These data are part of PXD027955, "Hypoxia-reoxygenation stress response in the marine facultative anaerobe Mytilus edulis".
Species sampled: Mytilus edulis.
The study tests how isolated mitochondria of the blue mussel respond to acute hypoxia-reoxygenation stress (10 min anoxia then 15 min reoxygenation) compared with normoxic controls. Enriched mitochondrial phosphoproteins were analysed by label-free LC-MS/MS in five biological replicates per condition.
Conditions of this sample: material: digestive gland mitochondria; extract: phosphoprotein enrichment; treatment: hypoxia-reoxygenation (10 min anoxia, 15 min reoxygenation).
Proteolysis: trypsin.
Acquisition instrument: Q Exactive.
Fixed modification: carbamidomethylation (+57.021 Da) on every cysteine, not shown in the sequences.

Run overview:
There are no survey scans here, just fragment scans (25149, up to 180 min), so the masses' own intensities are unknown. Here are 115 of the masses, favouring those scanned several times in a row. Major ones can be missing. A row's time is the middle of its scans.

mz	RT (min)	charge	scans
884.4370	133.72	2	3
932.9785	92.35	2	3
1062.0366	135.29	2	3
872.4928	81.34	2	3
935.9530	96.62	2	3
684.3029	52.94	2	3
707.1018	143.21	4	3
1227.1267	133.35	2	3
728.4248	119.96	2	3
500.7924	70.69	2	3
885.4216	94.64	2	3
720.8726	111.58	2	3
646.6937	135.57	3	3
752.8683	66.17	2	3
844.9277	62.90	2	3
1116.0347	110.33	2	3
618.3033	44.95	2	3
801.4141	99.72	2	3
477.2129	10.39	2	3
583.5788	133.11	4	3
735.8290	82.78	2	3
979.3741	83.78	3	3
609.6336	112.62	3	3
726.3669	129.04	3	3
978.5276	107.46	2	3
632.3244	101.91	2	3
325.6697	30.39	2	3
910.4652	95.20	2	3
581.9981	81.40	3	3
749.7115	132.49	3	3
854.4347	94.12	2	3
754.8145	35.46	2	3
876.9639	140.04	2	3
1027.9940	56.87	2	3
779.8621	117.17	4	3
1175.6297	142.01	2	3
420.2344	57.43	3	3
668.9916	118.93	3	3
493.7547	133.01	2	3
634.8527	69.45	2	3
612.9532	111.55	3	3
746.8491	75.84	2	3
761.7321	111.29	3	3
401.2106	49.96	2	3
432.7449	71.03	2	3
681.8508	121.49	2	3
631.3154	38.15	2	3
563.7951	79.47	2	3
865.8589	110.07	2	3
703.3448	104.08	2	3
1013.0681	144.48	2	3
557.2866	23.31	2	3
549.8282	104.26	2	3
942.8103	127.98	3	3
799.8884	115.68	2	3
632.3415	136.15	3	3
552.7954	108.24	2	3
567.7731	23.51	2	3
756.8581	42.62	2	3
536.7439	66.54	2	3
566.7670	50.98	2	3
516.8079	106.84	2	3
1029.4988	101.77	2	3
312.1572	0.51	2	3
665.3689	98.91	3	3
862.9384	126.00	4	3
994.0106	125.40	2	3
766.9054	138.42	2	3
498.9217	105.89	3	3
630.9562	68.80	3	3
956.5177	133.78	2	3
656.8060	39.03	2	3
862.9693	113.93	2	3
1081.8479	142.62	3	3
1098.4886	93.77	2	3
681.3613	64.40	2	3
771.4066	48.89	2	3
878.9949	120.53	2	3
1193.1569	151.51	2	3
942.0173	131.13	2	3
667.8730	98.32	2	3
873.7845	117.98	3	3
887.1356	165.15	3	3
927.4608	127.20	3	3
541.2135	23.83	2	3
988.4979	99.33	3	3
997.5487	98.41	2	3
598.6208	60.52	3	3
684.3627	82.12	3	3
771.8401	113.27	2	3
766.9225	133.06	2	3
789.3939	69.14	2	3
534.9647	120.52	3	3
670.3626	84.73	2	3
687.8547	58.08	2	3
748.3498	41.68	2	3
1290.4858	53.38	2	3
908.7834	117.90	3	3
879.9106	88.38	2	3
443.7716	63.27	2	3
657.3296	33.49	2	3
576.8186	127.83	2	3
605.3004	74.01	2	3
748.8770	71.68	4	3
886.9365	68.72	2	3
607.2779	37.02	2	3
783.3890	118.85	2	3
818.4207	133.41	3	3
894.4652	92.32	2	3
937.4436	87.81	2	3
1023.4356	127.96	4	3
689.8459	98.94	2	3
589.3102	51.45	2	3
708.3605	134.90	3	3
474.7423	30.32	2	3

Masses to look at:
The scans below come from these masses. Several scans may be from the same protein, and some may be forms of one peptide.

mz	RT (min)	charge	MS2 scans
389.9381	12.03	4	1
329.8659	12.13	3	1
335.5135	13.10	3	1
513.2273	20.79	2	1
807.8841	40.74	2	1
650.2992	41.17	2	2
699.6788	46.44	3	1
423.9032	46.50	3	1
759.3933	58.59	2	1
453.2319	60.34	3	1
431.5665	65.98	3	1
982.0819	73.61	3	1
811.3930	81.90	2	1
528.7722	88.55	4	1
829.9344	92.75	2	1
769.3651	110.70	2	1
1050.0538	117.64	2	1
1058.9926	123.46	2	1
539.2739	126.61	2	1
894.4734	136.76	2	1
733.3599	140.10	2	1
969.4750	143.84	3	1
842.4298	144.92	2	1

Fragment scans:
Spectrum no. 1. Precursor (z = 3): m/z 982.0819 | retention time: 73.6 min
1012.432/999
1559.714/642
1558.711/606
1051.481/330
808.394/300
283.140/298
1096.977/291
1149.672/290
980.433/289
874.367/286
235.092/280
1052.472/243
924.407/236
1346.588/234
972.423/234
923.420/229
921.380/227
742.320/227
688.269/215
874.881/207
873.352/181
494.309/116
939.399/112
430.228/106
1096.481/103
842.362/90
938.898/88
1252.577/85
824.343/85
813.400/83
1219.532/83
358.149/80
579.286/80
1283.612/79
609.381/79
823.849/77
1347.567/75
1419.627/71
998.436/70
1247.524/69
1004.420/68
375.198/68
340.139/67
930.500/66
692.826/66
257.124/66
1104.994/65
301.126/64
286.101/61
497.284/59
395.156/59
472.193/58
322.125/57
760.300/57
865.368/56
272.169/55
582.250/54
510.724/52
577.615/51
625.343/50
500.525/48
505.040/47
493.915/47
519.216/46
Best hit: HGYNTDANVQM[+15.9949]VHYTFEPANSTESSE
Conf.: almost certain, 99%
Alternative assignments: none close
Annotated peaks:
- b17^2, 1012.432
- int PAN, 283.140
- b15^2, 874.367
- y2, 235.092
- b12, 1346.588
- b9, 972.423
- y9, 921.380
- b13^2, 742.320
- b6, 688.269
- b8, 873.352
- b16-NH3^2, 939.399
- b19^2, 1096.481
- b16-H2O^2, 938.898
- y8, 824.343
- b3, 358.149
- b14^2, 823.849
- b11, 1247.524
- b3-H2O, 340.139
- b4, 472.193
- y3, 322.125
- b15-H2O^2, 865.368

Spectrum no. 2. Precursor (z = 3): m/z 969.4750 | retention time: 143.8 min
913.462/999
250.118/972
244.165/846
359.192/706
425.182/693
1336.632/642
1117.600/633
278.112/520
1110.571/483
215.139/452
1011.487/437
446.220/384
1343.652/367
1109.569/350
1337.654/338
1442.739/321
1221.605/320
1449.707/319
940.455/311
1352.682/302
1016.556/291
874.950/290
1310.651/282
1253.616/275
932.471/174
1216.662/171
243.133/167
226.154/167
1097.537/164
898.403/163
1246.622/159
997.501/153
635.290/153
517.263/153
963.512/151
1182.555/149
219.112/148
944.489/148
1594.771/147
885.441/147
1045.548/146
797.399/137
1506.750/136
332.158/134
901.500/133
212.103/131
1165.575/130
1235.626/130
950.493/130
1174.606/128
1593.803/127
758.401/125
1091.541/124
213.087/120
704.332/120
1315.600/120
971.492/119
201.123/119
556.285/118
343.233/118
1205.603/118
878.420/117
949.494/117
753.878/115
Best hit: no peptide assigned

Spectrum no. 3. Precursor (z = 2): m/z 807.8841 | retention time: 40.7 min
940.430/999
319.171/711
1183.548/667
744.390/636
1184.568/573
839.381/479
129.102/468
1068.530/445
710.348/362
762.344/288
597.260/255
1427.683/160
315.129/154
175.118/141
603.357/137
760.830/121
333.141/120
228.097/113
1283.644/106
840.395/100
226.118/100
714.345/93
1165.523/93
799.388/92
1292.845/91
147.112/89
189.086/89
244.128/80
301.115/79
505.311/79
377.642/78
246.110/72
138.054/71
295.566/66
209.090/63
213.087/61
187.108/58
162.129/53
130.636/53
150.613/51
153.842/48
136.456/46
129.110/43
Best hit: not identified

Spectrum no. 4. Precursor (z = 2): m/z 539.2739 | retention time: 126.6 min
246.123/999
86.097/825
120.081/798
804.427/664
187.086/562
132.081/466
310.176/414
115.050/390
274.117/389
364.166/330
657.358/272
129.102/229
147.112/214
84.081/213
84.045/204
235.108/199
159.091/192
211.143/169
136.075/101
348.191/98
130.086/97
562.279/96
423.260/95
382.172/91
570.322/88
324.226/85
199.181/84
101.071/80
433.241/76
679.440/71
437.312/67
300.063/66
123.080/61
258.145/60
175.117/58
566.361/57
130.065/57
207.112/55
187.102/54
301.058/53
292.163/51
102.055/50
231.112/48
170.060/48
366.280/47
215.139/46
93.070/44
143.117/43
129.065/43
Best hit: SWFSFLYK
Conf.: almost certain, 99%
Alternative assignments: none close
Annotated peaks:
- a2, 246.123
- immonium L/I, 86.097
- immonium F, 120.081
- y6, 804.427
- y2, 310.176
- b2, 274.117
- int FSF-H2O, 364.166
- y5, 657.358
- y1-H2O, 129.102
- y1, 147.112
- immonium K-NH3, 84.081
- int FS, 235.108
- immonium W, 159.091
- immonium Y, 136.075
- int SFL, 348.191
- y1-NH3, 130.086
- y3, 423.260
- int FSF, 382.172
- y4, 570.322
- int FS-CO, 207.112
- y2-H2O, 292.163

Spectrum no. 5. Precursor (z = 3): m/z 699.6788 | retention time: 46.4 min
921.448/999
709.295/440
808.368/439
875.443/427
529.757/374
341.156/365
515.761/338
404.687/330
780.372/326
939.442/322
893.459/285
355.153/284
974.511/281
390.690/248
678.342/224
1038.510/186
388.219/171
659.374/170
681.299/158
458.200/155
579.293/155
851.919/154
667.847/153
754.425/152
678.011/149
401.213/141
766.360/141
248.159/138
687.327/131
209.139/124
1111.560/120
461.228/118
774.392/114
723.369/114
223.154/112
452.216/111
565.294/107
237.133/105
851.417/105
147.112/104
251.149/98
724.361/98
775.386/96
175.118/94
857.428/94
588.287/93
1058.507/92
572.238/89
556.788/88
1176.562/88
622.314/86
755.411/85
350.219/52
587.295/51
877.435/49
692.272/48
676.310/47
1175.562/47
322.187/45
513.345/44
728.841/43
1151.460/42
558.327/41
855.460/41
Best hit: unassigned

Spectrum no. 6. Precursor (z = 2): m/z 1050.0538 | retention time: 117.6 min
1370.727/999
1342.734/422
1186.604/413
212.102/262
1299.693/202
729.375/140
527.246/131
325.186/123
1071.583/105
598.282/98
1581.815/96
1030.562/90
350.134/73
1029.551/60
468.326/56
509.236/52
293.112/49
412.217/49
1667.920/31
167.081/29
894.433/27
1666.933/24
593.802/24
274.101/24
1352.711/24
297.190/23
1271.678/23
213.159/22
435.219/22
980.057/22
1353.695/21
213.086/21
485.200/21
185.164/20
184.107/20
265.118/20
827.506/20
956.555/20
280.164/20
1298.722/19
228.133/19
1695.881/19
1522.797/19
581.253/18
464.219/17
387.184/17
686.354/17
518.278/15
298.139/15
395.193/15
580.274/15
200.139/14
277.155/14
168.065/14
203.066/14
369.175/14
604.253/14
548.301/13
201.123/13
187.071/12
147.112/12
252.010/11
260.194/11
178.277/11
Best hit: unassigned

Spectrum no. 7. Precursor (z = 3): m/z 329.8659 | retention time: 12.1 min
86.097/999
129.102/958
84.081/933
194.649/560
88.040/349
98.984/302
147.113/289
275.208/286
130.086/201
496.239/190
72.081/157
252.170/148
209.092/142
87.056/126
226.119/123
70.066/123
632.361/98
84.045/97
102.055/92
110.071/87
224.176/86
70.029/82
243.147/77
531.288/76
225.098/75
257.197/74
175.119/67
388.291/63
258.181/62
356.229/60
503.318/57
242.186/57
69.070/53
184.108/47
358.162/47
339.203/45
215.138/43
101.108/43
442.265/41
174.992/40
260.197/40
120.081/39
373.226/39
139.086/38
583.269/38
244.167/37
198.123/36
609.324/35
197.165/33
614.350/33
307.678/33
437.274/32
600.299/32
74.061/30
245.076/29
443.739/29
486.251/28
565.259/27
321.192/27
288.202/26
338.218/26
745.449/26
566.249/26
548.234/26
Best hit: NKIEDIKK
Conf.: almost certain, 99%
Alternative assignments: none close
Annotated peaks:
- immonium L/I, 86.097
- y1-H2O, 129.102
- immonium K-NH3, 84.081
- y3^2, 194.649
- immonium D, 88.040
- y1, 147.113
- y2, 275.208
- y1-NH3, 130.086
- a1, 87.056
- b2-NH3, 226.119
- y5, 632.361
- immonium E-H2O, 84.045
- immonium E, 102.055
- b2, 243.147
- y2-H2O, 257.197
- y3, 388.291
- y2-NH3, 258.181
- b3, 356.229
- y4, 503.318
- int KI, 242.186
- int IED, 358.162
- b3-NH3, 339.203
- immonium K, 101.108
- y6^2, 373.226
- b5-NH3, 583.269
- y5-H2O, 614.350
- y5-H2O^2, 307.678
- y7^2, 437.274
- b5, 600.299
- y1^2, 74.061
- int ED, 245.076
- b3-H2O, 338.218
- y6, 745.449

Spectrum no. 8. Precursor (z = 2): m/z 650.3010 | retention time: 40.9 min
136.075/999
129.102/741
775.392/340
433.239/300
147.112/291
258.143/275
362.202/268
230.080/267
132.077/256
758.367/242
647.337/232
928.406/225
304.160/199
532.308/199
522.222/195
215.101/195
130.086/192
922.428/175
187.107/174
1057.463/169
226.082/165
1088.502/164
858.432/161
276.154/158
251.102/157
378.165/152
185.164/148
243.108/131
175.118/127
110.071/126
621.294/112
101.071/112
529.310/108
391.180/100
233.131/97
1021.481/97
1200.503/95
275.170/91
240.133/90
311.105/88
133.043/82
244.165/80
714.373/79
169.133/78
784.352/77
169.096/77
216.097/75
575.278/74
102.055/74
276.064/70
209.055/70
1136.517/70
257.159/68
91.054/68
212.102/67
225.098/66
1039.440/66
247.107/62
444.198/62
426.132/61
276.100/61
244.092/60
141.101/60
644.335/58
Best hit: VDYM[+15.9949]QDVASQK
Conf.: almost certain, 99%
Alternative assignments: none close
Annotated peaks:
- immonium Y, 136.075
- y1-H2O, 129.102
- y7, 775.392
- y4, 433.239
- y1, 147.112
- y2-NH3, 258.143
- y3, 362.202
- y7-NH3, 758.367
- y6, 647.337
- y5, 532.308
- b2, 215.101
- y1-NH3, 130.086
- y8, 922.428
- a2, 187.107
- y8-CH4SO, 858.432
- b3, 378.165
- immonium Q, 101.071
- y2, 275.170
- int YM[+15.9949], 311.105
- int SQ, 216.097
- y10-CH4SO, 1136.517
- y2-H2O, 257.159
- int DYM[+15.9949], 426.132
- int M[+15.9949]Q, 276.100
- int QD, 244.092
Likely interfering peptide: NQEGSYVMDEK (2+), giving b2 243.108, y2 276.154, y3 391.180, y4 522.222, y5 621.294, y6 784.352, y8 928.406

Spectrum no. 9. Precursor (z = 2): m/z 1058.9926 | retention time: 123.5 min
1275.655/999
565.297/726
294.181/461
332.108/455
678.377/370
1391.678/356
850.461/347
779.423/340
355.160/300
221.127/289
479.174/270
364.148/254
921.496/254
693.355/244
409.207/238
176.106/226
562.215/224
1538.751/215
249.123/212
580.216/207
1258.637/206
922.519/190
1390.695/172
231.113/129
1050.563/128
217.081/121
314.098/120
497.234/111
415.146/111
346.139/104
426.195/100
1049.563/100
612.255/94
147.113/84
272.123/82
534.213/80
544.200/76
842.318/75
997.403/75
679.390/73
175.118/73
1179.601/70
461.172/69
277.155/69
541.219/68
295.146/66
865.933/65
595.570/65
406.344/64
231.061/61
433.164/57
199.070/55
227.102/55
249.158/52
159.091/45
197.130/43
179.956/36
Best hit: FTDDTFDPEQAATIGVDFK
Conf.: almost certain, 99%
Alternative assignments: none close
Annotated peaks:
- y12, 1275.655
- y5, 565.297
- y2, 294.181
- int TDD, 332.108
- y6, 678.377
- y8, 850.461
- y7, 779.423
- int PEQ, 355.160
- a2, 221.127
- b4, 479.174
- b3, 364.148
- y9, 921.496
- y3, 409.207
- b5-H2O, 562.215
- b2, 249.123
- b5, 580.216
- y12-NH3, 1258.637
- y13, 1390.695
- b2-H2O, 231.113
- y10 iso1, 1050.563
- int TD, 217.081
- int TDD-H2O, 314.098
- int PEQAA, 497.234
- b3-H2O, 346.139
- int PEQA, 426.195
- y10, 1049.563
- y1, 147.113
- int GVD, 272.123
- b7, 842.318
- b4-H2O, 461.172
- y2-NH3, 277.155
- int DD, 231.061
- int TD-H2O, 199.070
- int PE, 227.102

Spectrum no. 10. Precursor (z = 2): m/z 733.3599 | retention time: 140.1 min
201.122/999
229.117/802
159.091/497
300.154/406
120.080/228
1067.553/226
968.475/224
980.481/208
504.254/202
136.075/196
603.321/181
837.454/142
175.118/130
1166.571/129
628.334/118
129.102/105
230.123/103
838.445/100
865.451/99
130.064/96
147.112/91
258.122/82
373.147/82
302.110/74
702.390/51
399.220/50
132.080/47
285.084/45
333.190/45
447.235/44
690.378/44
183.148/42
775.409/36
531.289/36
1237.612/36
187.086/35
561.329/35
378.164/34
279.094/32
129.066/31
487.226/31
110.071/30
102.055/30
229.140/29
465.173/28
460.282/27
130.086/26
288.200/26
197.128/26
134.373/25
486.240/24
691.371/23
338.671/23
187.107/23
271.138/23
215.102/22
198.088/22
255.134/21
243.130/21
Best hit: DLAWDYVVGNWK
Conf.: almost certain, 99%
Alternative assignments: none close
Annotated peaks:
- a2, 201.122
- b2, 229.117
- immonium W, 159.091
- b3, 300.154
- y8, 980.481
- y4, 504.254
- immonium Y, 136.075
- y5, 603.321
- y9, 1166.571
- y1-H2O, 129.102
- y7, 865.451
- y1, 147.112
- int AW, 258.122
- int AWD, 373.147
- int WD, 302.110
- y6, 702.390
- y2, 333.190
- y3, 447.235
- int DYV, 378.164
- int DY, 279.094
- y4-NH3, 487.226
- int WDY, 465.173
- y1-NH3, 130.086
- y4-H2O, 486.240
- int VGN, 271.138

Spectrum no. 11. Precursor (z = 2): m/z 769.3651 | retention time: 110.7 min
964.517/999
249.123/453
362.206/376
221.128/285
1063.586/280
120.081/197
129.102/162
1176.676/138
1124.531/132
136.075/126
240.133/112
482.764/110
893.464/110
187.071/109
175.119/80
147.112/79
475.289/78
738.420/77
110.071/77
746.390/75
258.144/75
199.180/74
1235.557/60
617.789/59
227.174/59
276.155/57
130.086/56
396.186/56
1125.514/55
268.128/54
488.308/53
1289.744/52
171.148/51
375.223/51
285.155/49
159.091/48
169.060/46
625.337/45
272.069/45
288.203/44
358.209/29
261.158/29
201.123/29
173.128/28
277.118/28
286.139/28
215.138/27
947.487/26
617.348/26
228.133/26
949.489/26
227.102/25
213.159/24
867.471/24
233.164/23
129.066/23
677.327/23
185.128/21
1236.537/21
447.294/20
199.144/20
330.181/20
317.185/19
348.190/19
Best hit: EGVQCAFEELVEK
Conf.: almost certain, 99%
Alternative assignments: none close
Annotated peaks:
- int FE-CO, 249.123
- immonium F, 120.081
- y1-H2O, 129.102
- y9, 1124.531
- y7, 893.464
- b2, 187.071
- y1, 147.112
- y6, 746.390
- a3, 258.144
- y10-NH3, 1235.557
- y10-H2O^2, 617.789
- y2, 276.155
- y1-NH3, 130.086
- b4-H2O, 396.186
- b3-H2O, 268.128
- y4, 488.308
- y3, 375.223
- int GVQ, 285.155
- b2-H2O, 169.060
- int FE, 277.118
- b3, 286.139
- y5, 617.348
- int VQ, 228.133
- int LV, 213.159

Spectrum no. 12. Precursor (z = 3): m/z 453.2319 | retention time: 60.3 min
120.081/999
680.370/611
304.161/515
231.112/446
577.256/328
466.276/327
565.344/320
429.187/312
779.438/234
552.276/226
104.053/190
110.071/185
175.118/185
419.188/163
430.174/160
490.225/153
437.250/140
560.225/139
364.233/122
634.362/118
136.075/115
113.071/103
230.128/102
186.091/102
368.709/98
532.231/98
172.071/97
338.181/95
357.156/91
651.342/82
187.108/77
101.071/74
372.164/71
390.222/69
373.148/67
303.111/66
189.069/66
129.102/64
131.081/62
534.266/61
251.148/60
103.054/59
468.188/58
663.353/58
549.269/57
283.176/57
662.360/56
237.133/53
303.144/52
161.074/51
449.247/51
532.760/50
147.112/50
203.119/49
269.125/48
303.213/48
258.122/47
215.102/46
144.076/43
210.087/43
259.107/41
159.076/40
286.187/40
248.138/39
Best hit: ILHVNGFSADER
Conf.: almost certain, 98%
Alternative assignments: none close
Annotated peaks:
- immonium F, 120.081
- y2, 304.161
- y5, 577.256
- immonium H, 110.071
- y1, 175.118
- y3, 419.188
- y4, 490.225
- y5-NH3, 560.225
- b3, 364.233
- b6, 634.362
Likely interfering peptide: QFNGMVDVYRK (3+), giving y1 147.112, y2 303.213, y3 466.276, y4 565.344, y5 680.370, y6 779.438

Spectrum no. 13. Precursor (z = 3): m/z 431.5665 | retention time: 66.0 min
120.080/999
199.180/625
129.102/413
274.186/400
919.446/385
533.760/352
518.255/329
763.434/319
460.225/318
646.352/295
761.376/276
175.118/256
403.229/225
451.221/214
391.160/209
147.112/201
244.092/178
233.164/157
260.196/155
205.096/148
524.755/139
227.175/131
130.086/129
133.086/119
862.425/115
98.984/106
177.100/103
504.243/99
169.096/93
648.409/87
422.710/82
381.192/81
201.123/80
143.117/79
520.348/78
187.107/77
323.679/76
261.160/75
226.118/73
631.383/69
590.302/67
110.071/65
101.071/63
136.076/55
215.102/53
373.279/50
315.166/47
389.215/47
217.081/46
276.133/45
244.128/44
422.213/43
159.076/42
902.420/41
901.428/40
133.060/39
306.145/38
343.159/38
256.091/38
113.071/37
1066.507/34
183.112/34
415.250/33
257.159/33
Best hit: LLFGTDKDEVR
Conf.: almost certain, 99%
Alternative assignments: none close
Annotated peaks:
- immonium F, 120.080
- a2, 199.180
- y2, 274.186
- y8, 919.446
- y9^2, 533.760
- y4, 518.255
- y8^2, 460.225
- y5, 646.352
- y6, 761.376
- y1, 175.118
- y3, 403.229
- y8-H2O^2, 451.221
- int LF-CO, 233.164
- int FG, 205.096
- y9-H2O^2, 524.755
- b2, 227.175
- y7, 862.425
- int FG-CO, 177.100
- y7-H2O^2, 422.710
- y6^2, 381.192
- y5^2, 323.679
- int LF, 261.160
- y10^2, 590.302
- y5-NH3^2, 315.166
- int TD, 217.081
- int DK, 244.128
- int GT, 159.076
- y8-NH3, 902.420
- y8-H2O, 901.428
- int FGT, 306.145
- y9, 1066.507
- y2-NH3, 257.159

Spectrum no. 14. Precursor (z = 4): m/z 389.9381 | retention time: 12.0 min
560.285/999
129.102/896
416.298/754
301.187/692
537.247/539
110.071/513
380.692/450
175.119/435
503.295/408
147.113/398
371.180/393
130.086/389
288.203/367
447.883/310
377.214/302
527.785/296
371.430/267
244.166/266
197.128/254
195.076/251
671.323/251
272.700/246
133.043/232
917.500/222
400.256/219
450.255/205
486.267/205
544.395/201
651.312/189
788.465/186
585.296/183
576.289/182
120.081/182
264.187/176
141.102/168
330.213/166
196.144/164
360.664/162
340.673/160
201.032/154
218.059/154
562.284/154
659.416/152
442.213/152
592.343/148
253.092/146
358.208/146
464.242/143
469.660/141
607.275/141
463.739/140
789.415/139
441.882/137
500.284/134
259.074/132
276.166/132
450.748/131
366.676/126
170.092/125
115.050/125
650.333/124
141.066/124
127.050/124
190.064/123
Best hit: GGTGDDHEEDKLRK
Conf.: almost certain, 99%
Alternative assignments: none close
Annotated peaks:
- y1-H2O, 129.102
- y3, 416.298
- immonium H, 110.071
- y1, 147.113
- y1-NH3, 130.086
- y11^3, 447.883
- y8^2, 527.785
- y11^2, 671.323
- y4^2, 272.700
- y7, 917.500
- y7-H2O^2, 450.255
- y4, 544.395
- y6, 788.465
- y9^2, 585.296
- y9-H2O^2, 576.289
- y4-NH3^2, 264.187
- y5^2, 330.213
- y5, 659.416
- b2, 115.050

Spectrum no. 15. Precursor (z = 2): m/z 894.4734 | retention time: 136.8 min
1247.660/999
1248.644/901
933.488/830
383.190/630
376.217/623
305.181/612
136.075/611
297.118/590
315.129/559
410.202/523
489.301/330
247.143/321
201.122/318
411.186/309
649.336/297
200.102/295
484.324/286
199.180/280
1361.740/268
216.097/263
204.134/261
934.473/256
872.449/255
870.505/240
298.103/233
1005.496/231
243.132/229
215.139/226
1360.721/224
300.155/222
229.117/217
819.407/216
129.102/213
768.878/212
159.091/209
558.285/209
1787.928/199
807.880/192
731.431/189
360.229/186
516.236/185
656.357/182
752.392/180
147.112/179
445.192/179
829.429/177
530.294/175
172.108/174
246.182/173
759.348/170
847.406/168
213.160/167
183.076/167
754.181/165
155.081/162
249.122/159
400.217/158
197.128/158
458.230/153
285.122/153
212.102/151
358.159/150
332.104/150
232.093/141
Best hit: QADLLSQVSDELIATGK
Conf.: almost certain, 99%
Alternative assignments: none close
Annotated peaks:
- y9, 933.488
- y4, 376.217
- y3, 305.181
- b3-H2O, 297.118
- b3, 315.129
- b4-H2O, 410.202
- y5, 489.301
- b4-NH3, 411.186
- b2, 200.102
- y2, 204.134
- b3-NH3, 298.103
- y13, 1360.721
- int ADL, 300.155
- y1-H2O, 129.102
- prec, 1787.928
- y7, 731.431
- y1, 147.112
- int SDEL, 445.192
- y8-NH3, 829.429
- a2, 172.108
- b2-NH3, 183.076
- int DEL, 358.159

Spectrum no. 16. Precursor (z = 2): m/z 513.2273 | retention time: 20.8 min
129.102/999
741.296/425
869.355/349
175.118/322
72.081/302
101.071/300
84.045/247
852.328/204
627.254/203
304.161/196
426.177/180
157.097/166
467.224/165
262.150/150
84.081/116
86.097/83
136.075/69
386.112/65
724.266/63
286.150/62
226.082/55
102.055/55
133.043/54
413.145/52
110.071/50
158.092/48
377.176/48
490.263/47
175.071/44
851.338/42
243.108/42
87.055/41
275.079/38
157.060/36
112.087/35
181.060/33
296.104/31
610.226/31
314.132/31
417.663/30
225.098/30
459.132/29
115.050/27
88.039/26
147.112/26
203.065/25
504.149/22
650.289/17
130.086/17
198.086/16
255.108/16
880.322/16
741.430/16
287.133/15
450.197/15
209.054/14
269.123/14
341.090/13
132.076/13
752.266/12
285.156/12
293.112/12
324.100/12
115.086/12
Best hit: GVQNCYER
Conf.: almost certain, 99%
Alternative assignments: none close
Annotated peaks:
- a2, 129.102
- y5, 741.296
- y6, 869.355
- y1, 175.118
- immonium V, 72.081
- immonium Q, 101.071
- immonium E-H2O, 84.045
- y6-NH3, 852.328
- y4, 627.254
- y2, 304.161
- y6-H2O^2, 426.177
- b2, 157.097
- y3, 467.224
- immonium Y, 136.075
- y5-NH3, 724.266
- y2-H2O, 286.150
- immonium E, 102.055
- immonium C(cam), 133.043
- y1-NH3, 158.092
- b7, 851.338
- int QN, 243.108
- immonium N, 87.055
- int NC, 275.079
- immonium R-NH3, 112.087
- int CY-CO, 296.104
- y4-NH3, 610.226
- y4^2, 314.132
- y2-NH3, 287.133
- y3-NH3, 450.197
- b3, 285.156
- int YE, 293.112
- int CY, 324.100

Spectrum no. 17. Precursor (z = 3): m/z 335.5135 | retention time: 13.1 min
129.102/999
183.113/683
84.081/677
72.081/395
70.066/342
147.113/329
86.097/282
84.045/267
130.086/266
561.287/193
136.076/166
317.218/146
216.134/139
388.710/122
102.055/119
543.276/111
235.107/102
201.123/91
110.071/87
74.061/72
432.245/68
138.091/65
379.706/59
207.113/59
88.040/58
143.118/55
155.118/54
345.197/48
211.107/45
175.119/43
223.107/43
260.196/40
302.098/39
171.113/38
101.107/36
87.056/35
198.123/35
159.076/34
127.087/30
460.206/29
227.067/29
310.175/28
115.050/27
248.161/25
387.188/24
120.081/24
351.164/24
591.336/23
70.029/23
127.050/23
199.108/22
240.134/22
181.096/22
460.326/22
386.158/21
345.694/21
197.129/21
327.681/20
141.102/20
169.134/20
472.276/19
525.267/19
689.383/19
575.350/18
Best hit: EVSKEDGLK
Conf.: almost certain, 99%
Alternative assignments: none close
Annotated peaks:
- y1-H2O, 129.102
- immonium K-NH3, 84.081
- immonium V, 72.081
- y1, 147.113
- immonium L/I, 86.097
- immonium E-H2O, 84.045
- y1-NH3, 130.086
- y5, 561.287
- y3, 317.218
- y7^2, 388.710
- a1, 102.055
- y5-H2O, 543.276
- a2, 201.123
- y1^2, 74.061
- y4, 432.245
- y7-H2O^2, 379.706
- immonium D, 88.040
- y6^2, 345.197
- b2-H2O, 211.107
- y2, 260.196
- int EDG, 302.098
- immonium K, 101.107
- int SKED, 460.206
- y6, 689.383

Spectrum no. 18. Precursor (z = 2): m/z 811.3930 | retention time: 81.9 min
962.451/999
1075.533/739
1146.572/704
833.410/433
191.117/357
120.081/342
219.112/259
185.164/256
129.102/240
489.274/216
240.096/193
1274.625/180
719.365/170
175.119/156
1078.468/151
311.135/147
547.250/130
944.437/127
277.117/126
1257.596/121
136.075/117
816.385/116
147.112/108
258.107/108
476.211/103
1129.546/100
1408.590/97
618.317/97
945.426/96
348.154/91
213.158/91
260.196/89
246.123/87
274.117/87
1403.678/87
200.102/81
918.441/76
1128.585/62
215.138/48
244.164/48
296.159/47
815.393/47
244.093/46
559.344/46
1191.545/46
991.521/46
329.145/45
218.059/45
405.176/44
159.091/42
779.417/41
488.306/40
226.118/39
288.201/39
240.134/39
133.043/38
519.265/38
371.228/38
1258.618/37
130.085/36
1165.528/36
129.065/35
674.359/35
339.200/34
Best hit: AFEQAIENTESNIR
Conf.: almost certain, 99%
Alternative assignments: none close
Annotated peaks:
- y8, 962.451
- y9, 1075.533
- y10, 1146.572
- y7, 833.410
- a2, 191.117
- immonium F, 120.081
- b2, 219.112
- y4, 489.274
- int EQ-H2O, 240.096
- y11, 1274.625
- y6, 719.365
- y1, 175.119
- int EQA-H2O, 311.135
- b5, 547.250
- y8-H2O, 944.437
- int FE, 277.117
- y11-NH3, 1257.596
- y7-NH3, 816.385
- int EQ, 258.107
- b4, 476.211
- y10-NH3, 1129.546
- y5, 618.317
- y8-NH3, 945.426
- b3, 348.154
- y12, 1403.678
- int QA, 200.102
- y7-H2O, 815.393
- int EN, 244.093
- int EQA, 329.145
- int FEQ, 405.176
- y2, 288.201

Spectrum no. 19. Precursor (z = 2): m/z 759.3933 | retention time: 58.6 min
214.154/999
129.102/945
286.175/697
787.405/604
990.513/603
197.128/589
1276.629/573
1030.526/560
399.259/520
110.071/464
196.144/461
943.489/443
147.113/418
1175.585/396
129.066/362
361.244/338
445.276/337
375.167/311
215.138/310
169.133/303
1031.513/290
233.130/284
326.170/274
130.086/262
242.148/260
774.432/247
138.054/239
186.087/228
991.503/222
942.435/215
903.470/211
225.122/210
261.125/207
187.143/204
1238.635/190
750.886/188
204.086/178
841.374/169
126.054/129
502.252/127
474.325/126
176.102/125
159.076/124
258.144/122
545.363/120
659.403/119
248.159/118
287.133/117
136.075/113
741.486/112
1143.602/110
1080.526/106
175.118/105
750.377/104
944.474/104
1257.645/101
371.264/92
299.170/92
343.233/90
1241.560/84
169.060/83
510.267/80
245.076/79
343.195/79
Best hit: QLTETKNQNNSLK
Conf.: less likely, 35%
Alternative assignments: none close
Annotated peaks:
- a2, 214.154
- y1-H2O, 129.102
- y11, 1276.629
- b8, 943.489
- y1, 147.113
- y10, 1175.585
- b3-NH3, 326.170
- y1-NH3, 130.086
- b2, 242.148
- b2-NH3, 225.122
- prec-NH3^2, 750.886
- prec-H2O^2, 750.377
- b11-NH3, 1241.560
- b3, 343.195

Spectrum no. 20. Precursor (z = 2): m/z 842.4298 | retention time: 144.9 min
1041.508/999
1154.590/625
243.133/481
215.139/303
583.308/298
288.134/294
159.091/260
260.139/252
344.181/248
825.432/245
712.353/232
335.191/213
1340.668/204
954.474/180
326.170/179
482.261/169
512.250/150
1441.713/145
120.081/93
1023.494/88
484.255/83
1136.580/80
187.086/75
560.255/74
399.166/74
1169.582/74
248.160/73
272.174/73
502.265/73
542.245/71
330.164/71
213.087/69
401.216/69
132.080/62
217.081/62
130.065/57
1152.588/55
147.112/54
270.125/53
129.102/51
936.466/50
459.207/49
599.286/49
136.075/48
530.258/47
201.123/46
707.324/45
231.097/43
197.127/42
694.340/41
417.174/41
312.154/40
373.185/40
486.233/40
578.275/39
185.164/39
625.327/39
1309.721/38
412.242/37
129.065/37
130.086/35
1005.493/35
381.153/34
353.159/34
Best hit: LETWLSELETFSTK
Conf.: almost certain, 99%
Alternative assignments: none close
Annotated peaks:
- y9, 1041.508
- y10, 1154.590
- b2, 243.133
- a2, 215.139
- y5, 583.308
- int TW, 288.134
- immonium W, 159.091
- int TW-CO, 260.139
- b3, 344.181
- y7, 825.432
- y6, 712.353
- y3, 335.191
- y11, 1340.668
- y8, 954.474
- b3-H2O, 326.170
- y4, 482.261
- b4-H2O, 512.250
- y12, 1441.713
- immonium F, 120.081
- y9-H2O, 1023.494
- y10-H2O, 1136.580
- int ETW-H2O, 399.166
- y2, 248.160
- a4, 502.265
- int LSE, 330.164
- int ET-H2O, 213.087
- int TWL, 401.216
- int SE, 217.081
- y1, 147.112
- int TW-H2O, 270.125
- y1-H2O, 129.102
- y8-H2O, 936.466
- int SELE, 459.207
- b4, 530.258
- int LS, 201.123
- int ET, 231.097
- y6-H2O, 694.340
- int ETW, 417.174
- int LSE-H2O, 312.154
- b5-H2O, 625.327
- y1-NH3, 130.086

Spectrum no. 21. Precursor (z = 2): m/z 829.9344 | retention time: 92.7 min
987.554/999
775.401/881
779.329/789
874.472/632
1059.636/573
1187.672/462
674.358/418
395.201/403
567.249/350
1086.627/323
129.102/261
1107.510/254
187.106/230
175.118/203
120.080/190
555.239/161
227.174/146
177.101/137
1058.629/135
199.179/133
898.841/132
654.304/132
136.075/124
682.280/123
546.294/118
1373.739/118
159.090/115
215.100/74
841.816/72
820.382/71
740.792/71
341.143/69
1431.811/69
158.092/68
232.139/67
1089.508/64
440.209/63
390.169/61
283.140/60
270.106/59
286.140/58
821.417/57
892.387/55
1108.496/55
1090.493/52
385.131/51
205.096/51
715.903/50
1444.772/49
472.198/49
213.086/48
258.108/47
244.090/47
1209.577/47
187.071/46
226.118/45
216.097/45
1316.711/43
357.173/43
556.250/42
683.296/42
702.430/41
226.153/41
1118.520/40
Best hit: DVAGETVLVTGAGSGIGR
Conf.: highly likely, 90%
Alternative assignments: none close
Annotated peaks:
- y11, 987.554
- y9, 775.401
- y10, 874.472
- y13, 1187.672
- y8, 674.358
- y12, 1086.627
- a2, 187.106
- y1, 175.118
- b6-H2O, 555.239
- b7-H2O, 654.304
- y6, 546.294
- y15, 1373.739
- b2, 215.100
- y1-NH3, 158.092
- y2, 232.139
- b3, 286.140
- prec-NH3^2, 821.417
- y16, 1444.772
- b5, 472.198
- int AGE, 258.108
- int GE, 187.071
- int AGS, 216.097
- y14, 1316.711
- int VAGE, 357.173

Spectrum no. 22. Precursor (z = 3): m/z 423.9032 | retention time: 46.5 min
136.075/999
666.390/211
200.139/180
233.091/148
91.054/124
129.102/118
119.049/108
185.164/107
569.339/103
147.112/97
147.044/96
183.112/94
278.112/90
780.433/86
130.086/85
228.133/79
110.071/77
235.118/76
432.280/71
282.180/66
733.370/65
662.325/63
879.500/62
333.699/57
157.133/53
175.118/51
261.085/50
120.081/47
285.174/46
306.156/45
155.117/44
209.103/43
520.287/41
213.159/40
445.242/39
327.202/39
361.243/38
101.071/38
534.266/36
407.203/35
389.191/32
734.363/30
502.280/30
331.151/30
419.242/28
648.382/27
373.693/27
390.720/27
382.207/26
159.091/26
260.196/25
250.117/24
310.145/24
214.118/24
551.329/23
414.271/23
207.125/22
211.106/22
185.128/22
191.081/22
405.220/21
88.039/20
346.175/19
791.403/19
Best hit: YNLVNPHATIK
Conf.: almost certain, 99%
Alternative assignments: none close
Annotated peaks:
- immonium Y, 136.075
- y6, 666.390
- int NL-CO, 200.139
- y1-H2O, 129.102
- int LV-CO, 185.164
- y5, 569.339
- y1, 147.112
- b2, 278.112
- y7, 780.433
- y1-NH3, 130.086
- int NL, 228.133
- immonium H, 110.071
- int PH, 235.118
- y4, 432.280
- y8, 879.500
- y6^2, 333.699
- b2-NH3, 261.085
- y5^2, 285.174
- int PHA, 306.156
- int HA, 209.103
- int PHATI, 520.287
- int LV, 213.159
- int NLV, 327.202
- y3, 361.243
- int PHAT, 407.203
- y6-H2O, 648.382
- y7^2, 390.720
- y7-NH3^2, 382.207
- y2, 260.196
- a2, 250.117
- int VN, 214.118
- y5-H2O, 551.329
- y4-H2O, 414.271
- int PH-CO, 207.125

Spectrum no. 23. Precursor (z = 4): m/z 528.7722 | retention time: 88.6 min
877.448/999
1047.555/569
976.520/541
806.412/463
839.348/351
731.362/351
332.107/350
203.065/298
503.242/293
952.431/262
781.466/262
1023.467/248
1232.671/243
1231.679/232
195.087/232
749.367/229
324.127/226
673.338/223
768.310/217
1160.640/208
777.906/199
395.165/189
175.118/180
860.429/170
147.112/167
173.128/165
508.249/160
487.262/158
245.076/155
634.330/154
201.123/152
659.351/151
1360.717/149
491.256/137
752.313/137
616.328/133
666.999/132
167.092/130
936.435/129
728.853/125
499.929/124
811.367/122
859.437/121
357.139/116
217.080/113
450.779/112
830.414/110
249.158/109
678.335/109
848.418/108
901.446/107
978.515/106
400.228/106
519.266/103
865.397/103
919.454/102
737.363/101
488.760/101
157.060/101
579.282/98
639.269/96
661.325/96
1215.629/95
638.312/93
Best hit: ISDEIGHEALAVAFRPGSDK
Conf.: almost certain, 99%
Alternative assignments: none close
Annotated peaks:
- y8, 877.448
- y10, 1047.555
- y9, 976.520
- y7, 806.412
- int SDE, 332.107
- int SD, 203.065
- y5, 503.242
- b9, 952.431
- y12, 1231.679
- y4-NH3^2, 195.087
- int GHE, 324.127
- y11, 1160.640
- y15^2, 777.906
- int GHEA, 395.165
- y8-NH3, 860.429
- y1, 147.112
- a2, 173.128
- int DE, 245.076
- b2, 201.123
- y6, 659.351
- y13, 1360.717
- y19^3, 666.999
- y14^3, 499.929
- y8-H2O, 859.437
- int PGSD, 357.139
- int DE-CO, 217.080
- y9^2, 488.760

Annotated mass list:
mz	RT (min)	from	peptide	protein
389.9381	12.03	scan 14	GGTGDDHEEDKLRK	Guanine nucleotide-binding protein G(s) subunit alpha (A0A8S3PWI3)
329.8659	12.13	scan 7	NKIEDIKK	Guanine nucleotide-binding protein G(s) subunit alpha (A0A8S3PWI3)
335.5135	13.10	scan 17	EVSKEDGLK	small monomeric GTPase (A0A8S3QD62)
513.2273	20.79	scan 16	GVQNCYER	Guanine nucleotide-binding protein G(s) subunit alpha (A0A8S3PWI3)
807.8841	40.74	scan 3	unknown	-
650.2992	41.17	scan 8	VDYM[+15.9949]QDVASQK	Guanine nucleotide-binding protein G(s) subunit alpha (A0A8S3PWI3)
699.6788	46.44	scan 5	unknown	-
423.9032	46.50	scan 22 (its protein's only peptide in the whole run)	YNLVNPHATIK	Uncharacterized protein (A0A8S3S0T1) (rests on one peptide)
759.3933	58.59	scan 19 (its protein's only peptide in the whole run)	QLTETKNQNNSLK (only a guess)	Uncharacterized protein (A0A8S3SMM0), if the peptide is right (rests on one peptide)
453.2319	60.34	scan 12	ILHVNGFSADER	Guanine nucleotide-binding protein G(s) subunit alpha (A0A8S3PWI3)
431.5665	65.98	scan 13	LLFGTDKDEVR	Acylglycerol kinase, mitochondrial (A0A8S3TDP1)
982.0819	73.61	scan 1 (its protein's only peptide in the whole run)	HGYNTDANVQM[+15.9949]VHYTFEPANSTESSE	NDUFB8 (A0A8S3USR0) (rests on one peptide)
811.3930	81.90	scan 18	AFEQAIENTESNIR	Aminopeptidase Ey,Puromycin-sensitive aminopeptidase-like protein,Aminopeptidase N (A0A8S3PQB5)
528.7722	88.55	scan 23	ISDEIGHEALAVAFRPGSDK	G domain-containing protein (A0A8S3SHS8)
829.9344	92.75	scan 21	DVAGETVLVTGAGSGIGR	Uncharacterized protein (A0A8S3SCU9)
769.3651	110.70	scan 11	EGVQCAFEELVEK	small monomeric GTPase (A0A8S3QD62)
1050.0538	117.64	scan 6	unknown	-
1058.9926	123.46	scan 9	FTDDTFDPEQAATIGVDFK	small monomeric GTPase (A0A8S3QD62)
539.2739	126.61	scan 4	SWFSFLYK	Acylglycerol kinase, mitochondrial (A0A8S3TDP1)
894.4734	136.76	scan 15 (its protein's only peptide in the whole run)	QADLLSQVSDELIATGK	Opine dehydrogenase,Octopine dehydrogenase,Tauropine dehydrogenase (A0A8S3VIG3) (rests on one peptide)
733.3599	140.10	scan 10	DLAWDYVVGNWK	Aminopeptidase Ey,Puromycin-sensitive aminopeptidase-like protein,Aminopeptidase N (A0A8S3PQB5)
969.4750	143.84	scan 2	unknown	-
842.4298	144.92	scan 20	LETWLSELETFSTK	small monomeric GTPase (A0A8S3QD62)

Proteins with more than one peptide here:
- Scans 4 and 13: 2 peptides of Acylglycerol kinase, mitochondrial (MEDL_42072, A0A8S3TDP1). These scans cover residues 168-178 and 286-293 of its 432 residues.
- Scans 7, 8, 12, 14 and 16: 5 peptides of Guanine nucleotide-binding protein G(s) subunit alpha (MEDL_2526, A0A8S3PWI3). These scans cover residues 8-21, 63-74, 76-83, 114-124 and 144-151 of its 193 residues.
- Scans 9, 11, 17 and 20: 4 peptides of small monomeric GTPase (MEDL_8410, A0A8S3QD62). These scans cover residues 28-46, 99-112, 130-138 and 156-168 of its 203 residues.
- Scans 10 and 18: 2 peptides of Aminopeptidase Ey,Puromycin-sensitive aminopeptidase-like protein,Aminopeptidase N (MEDL_624, A0A8S3PQB5). These scans cover residues 955-968 and 1759-1770 of its 1818 residues.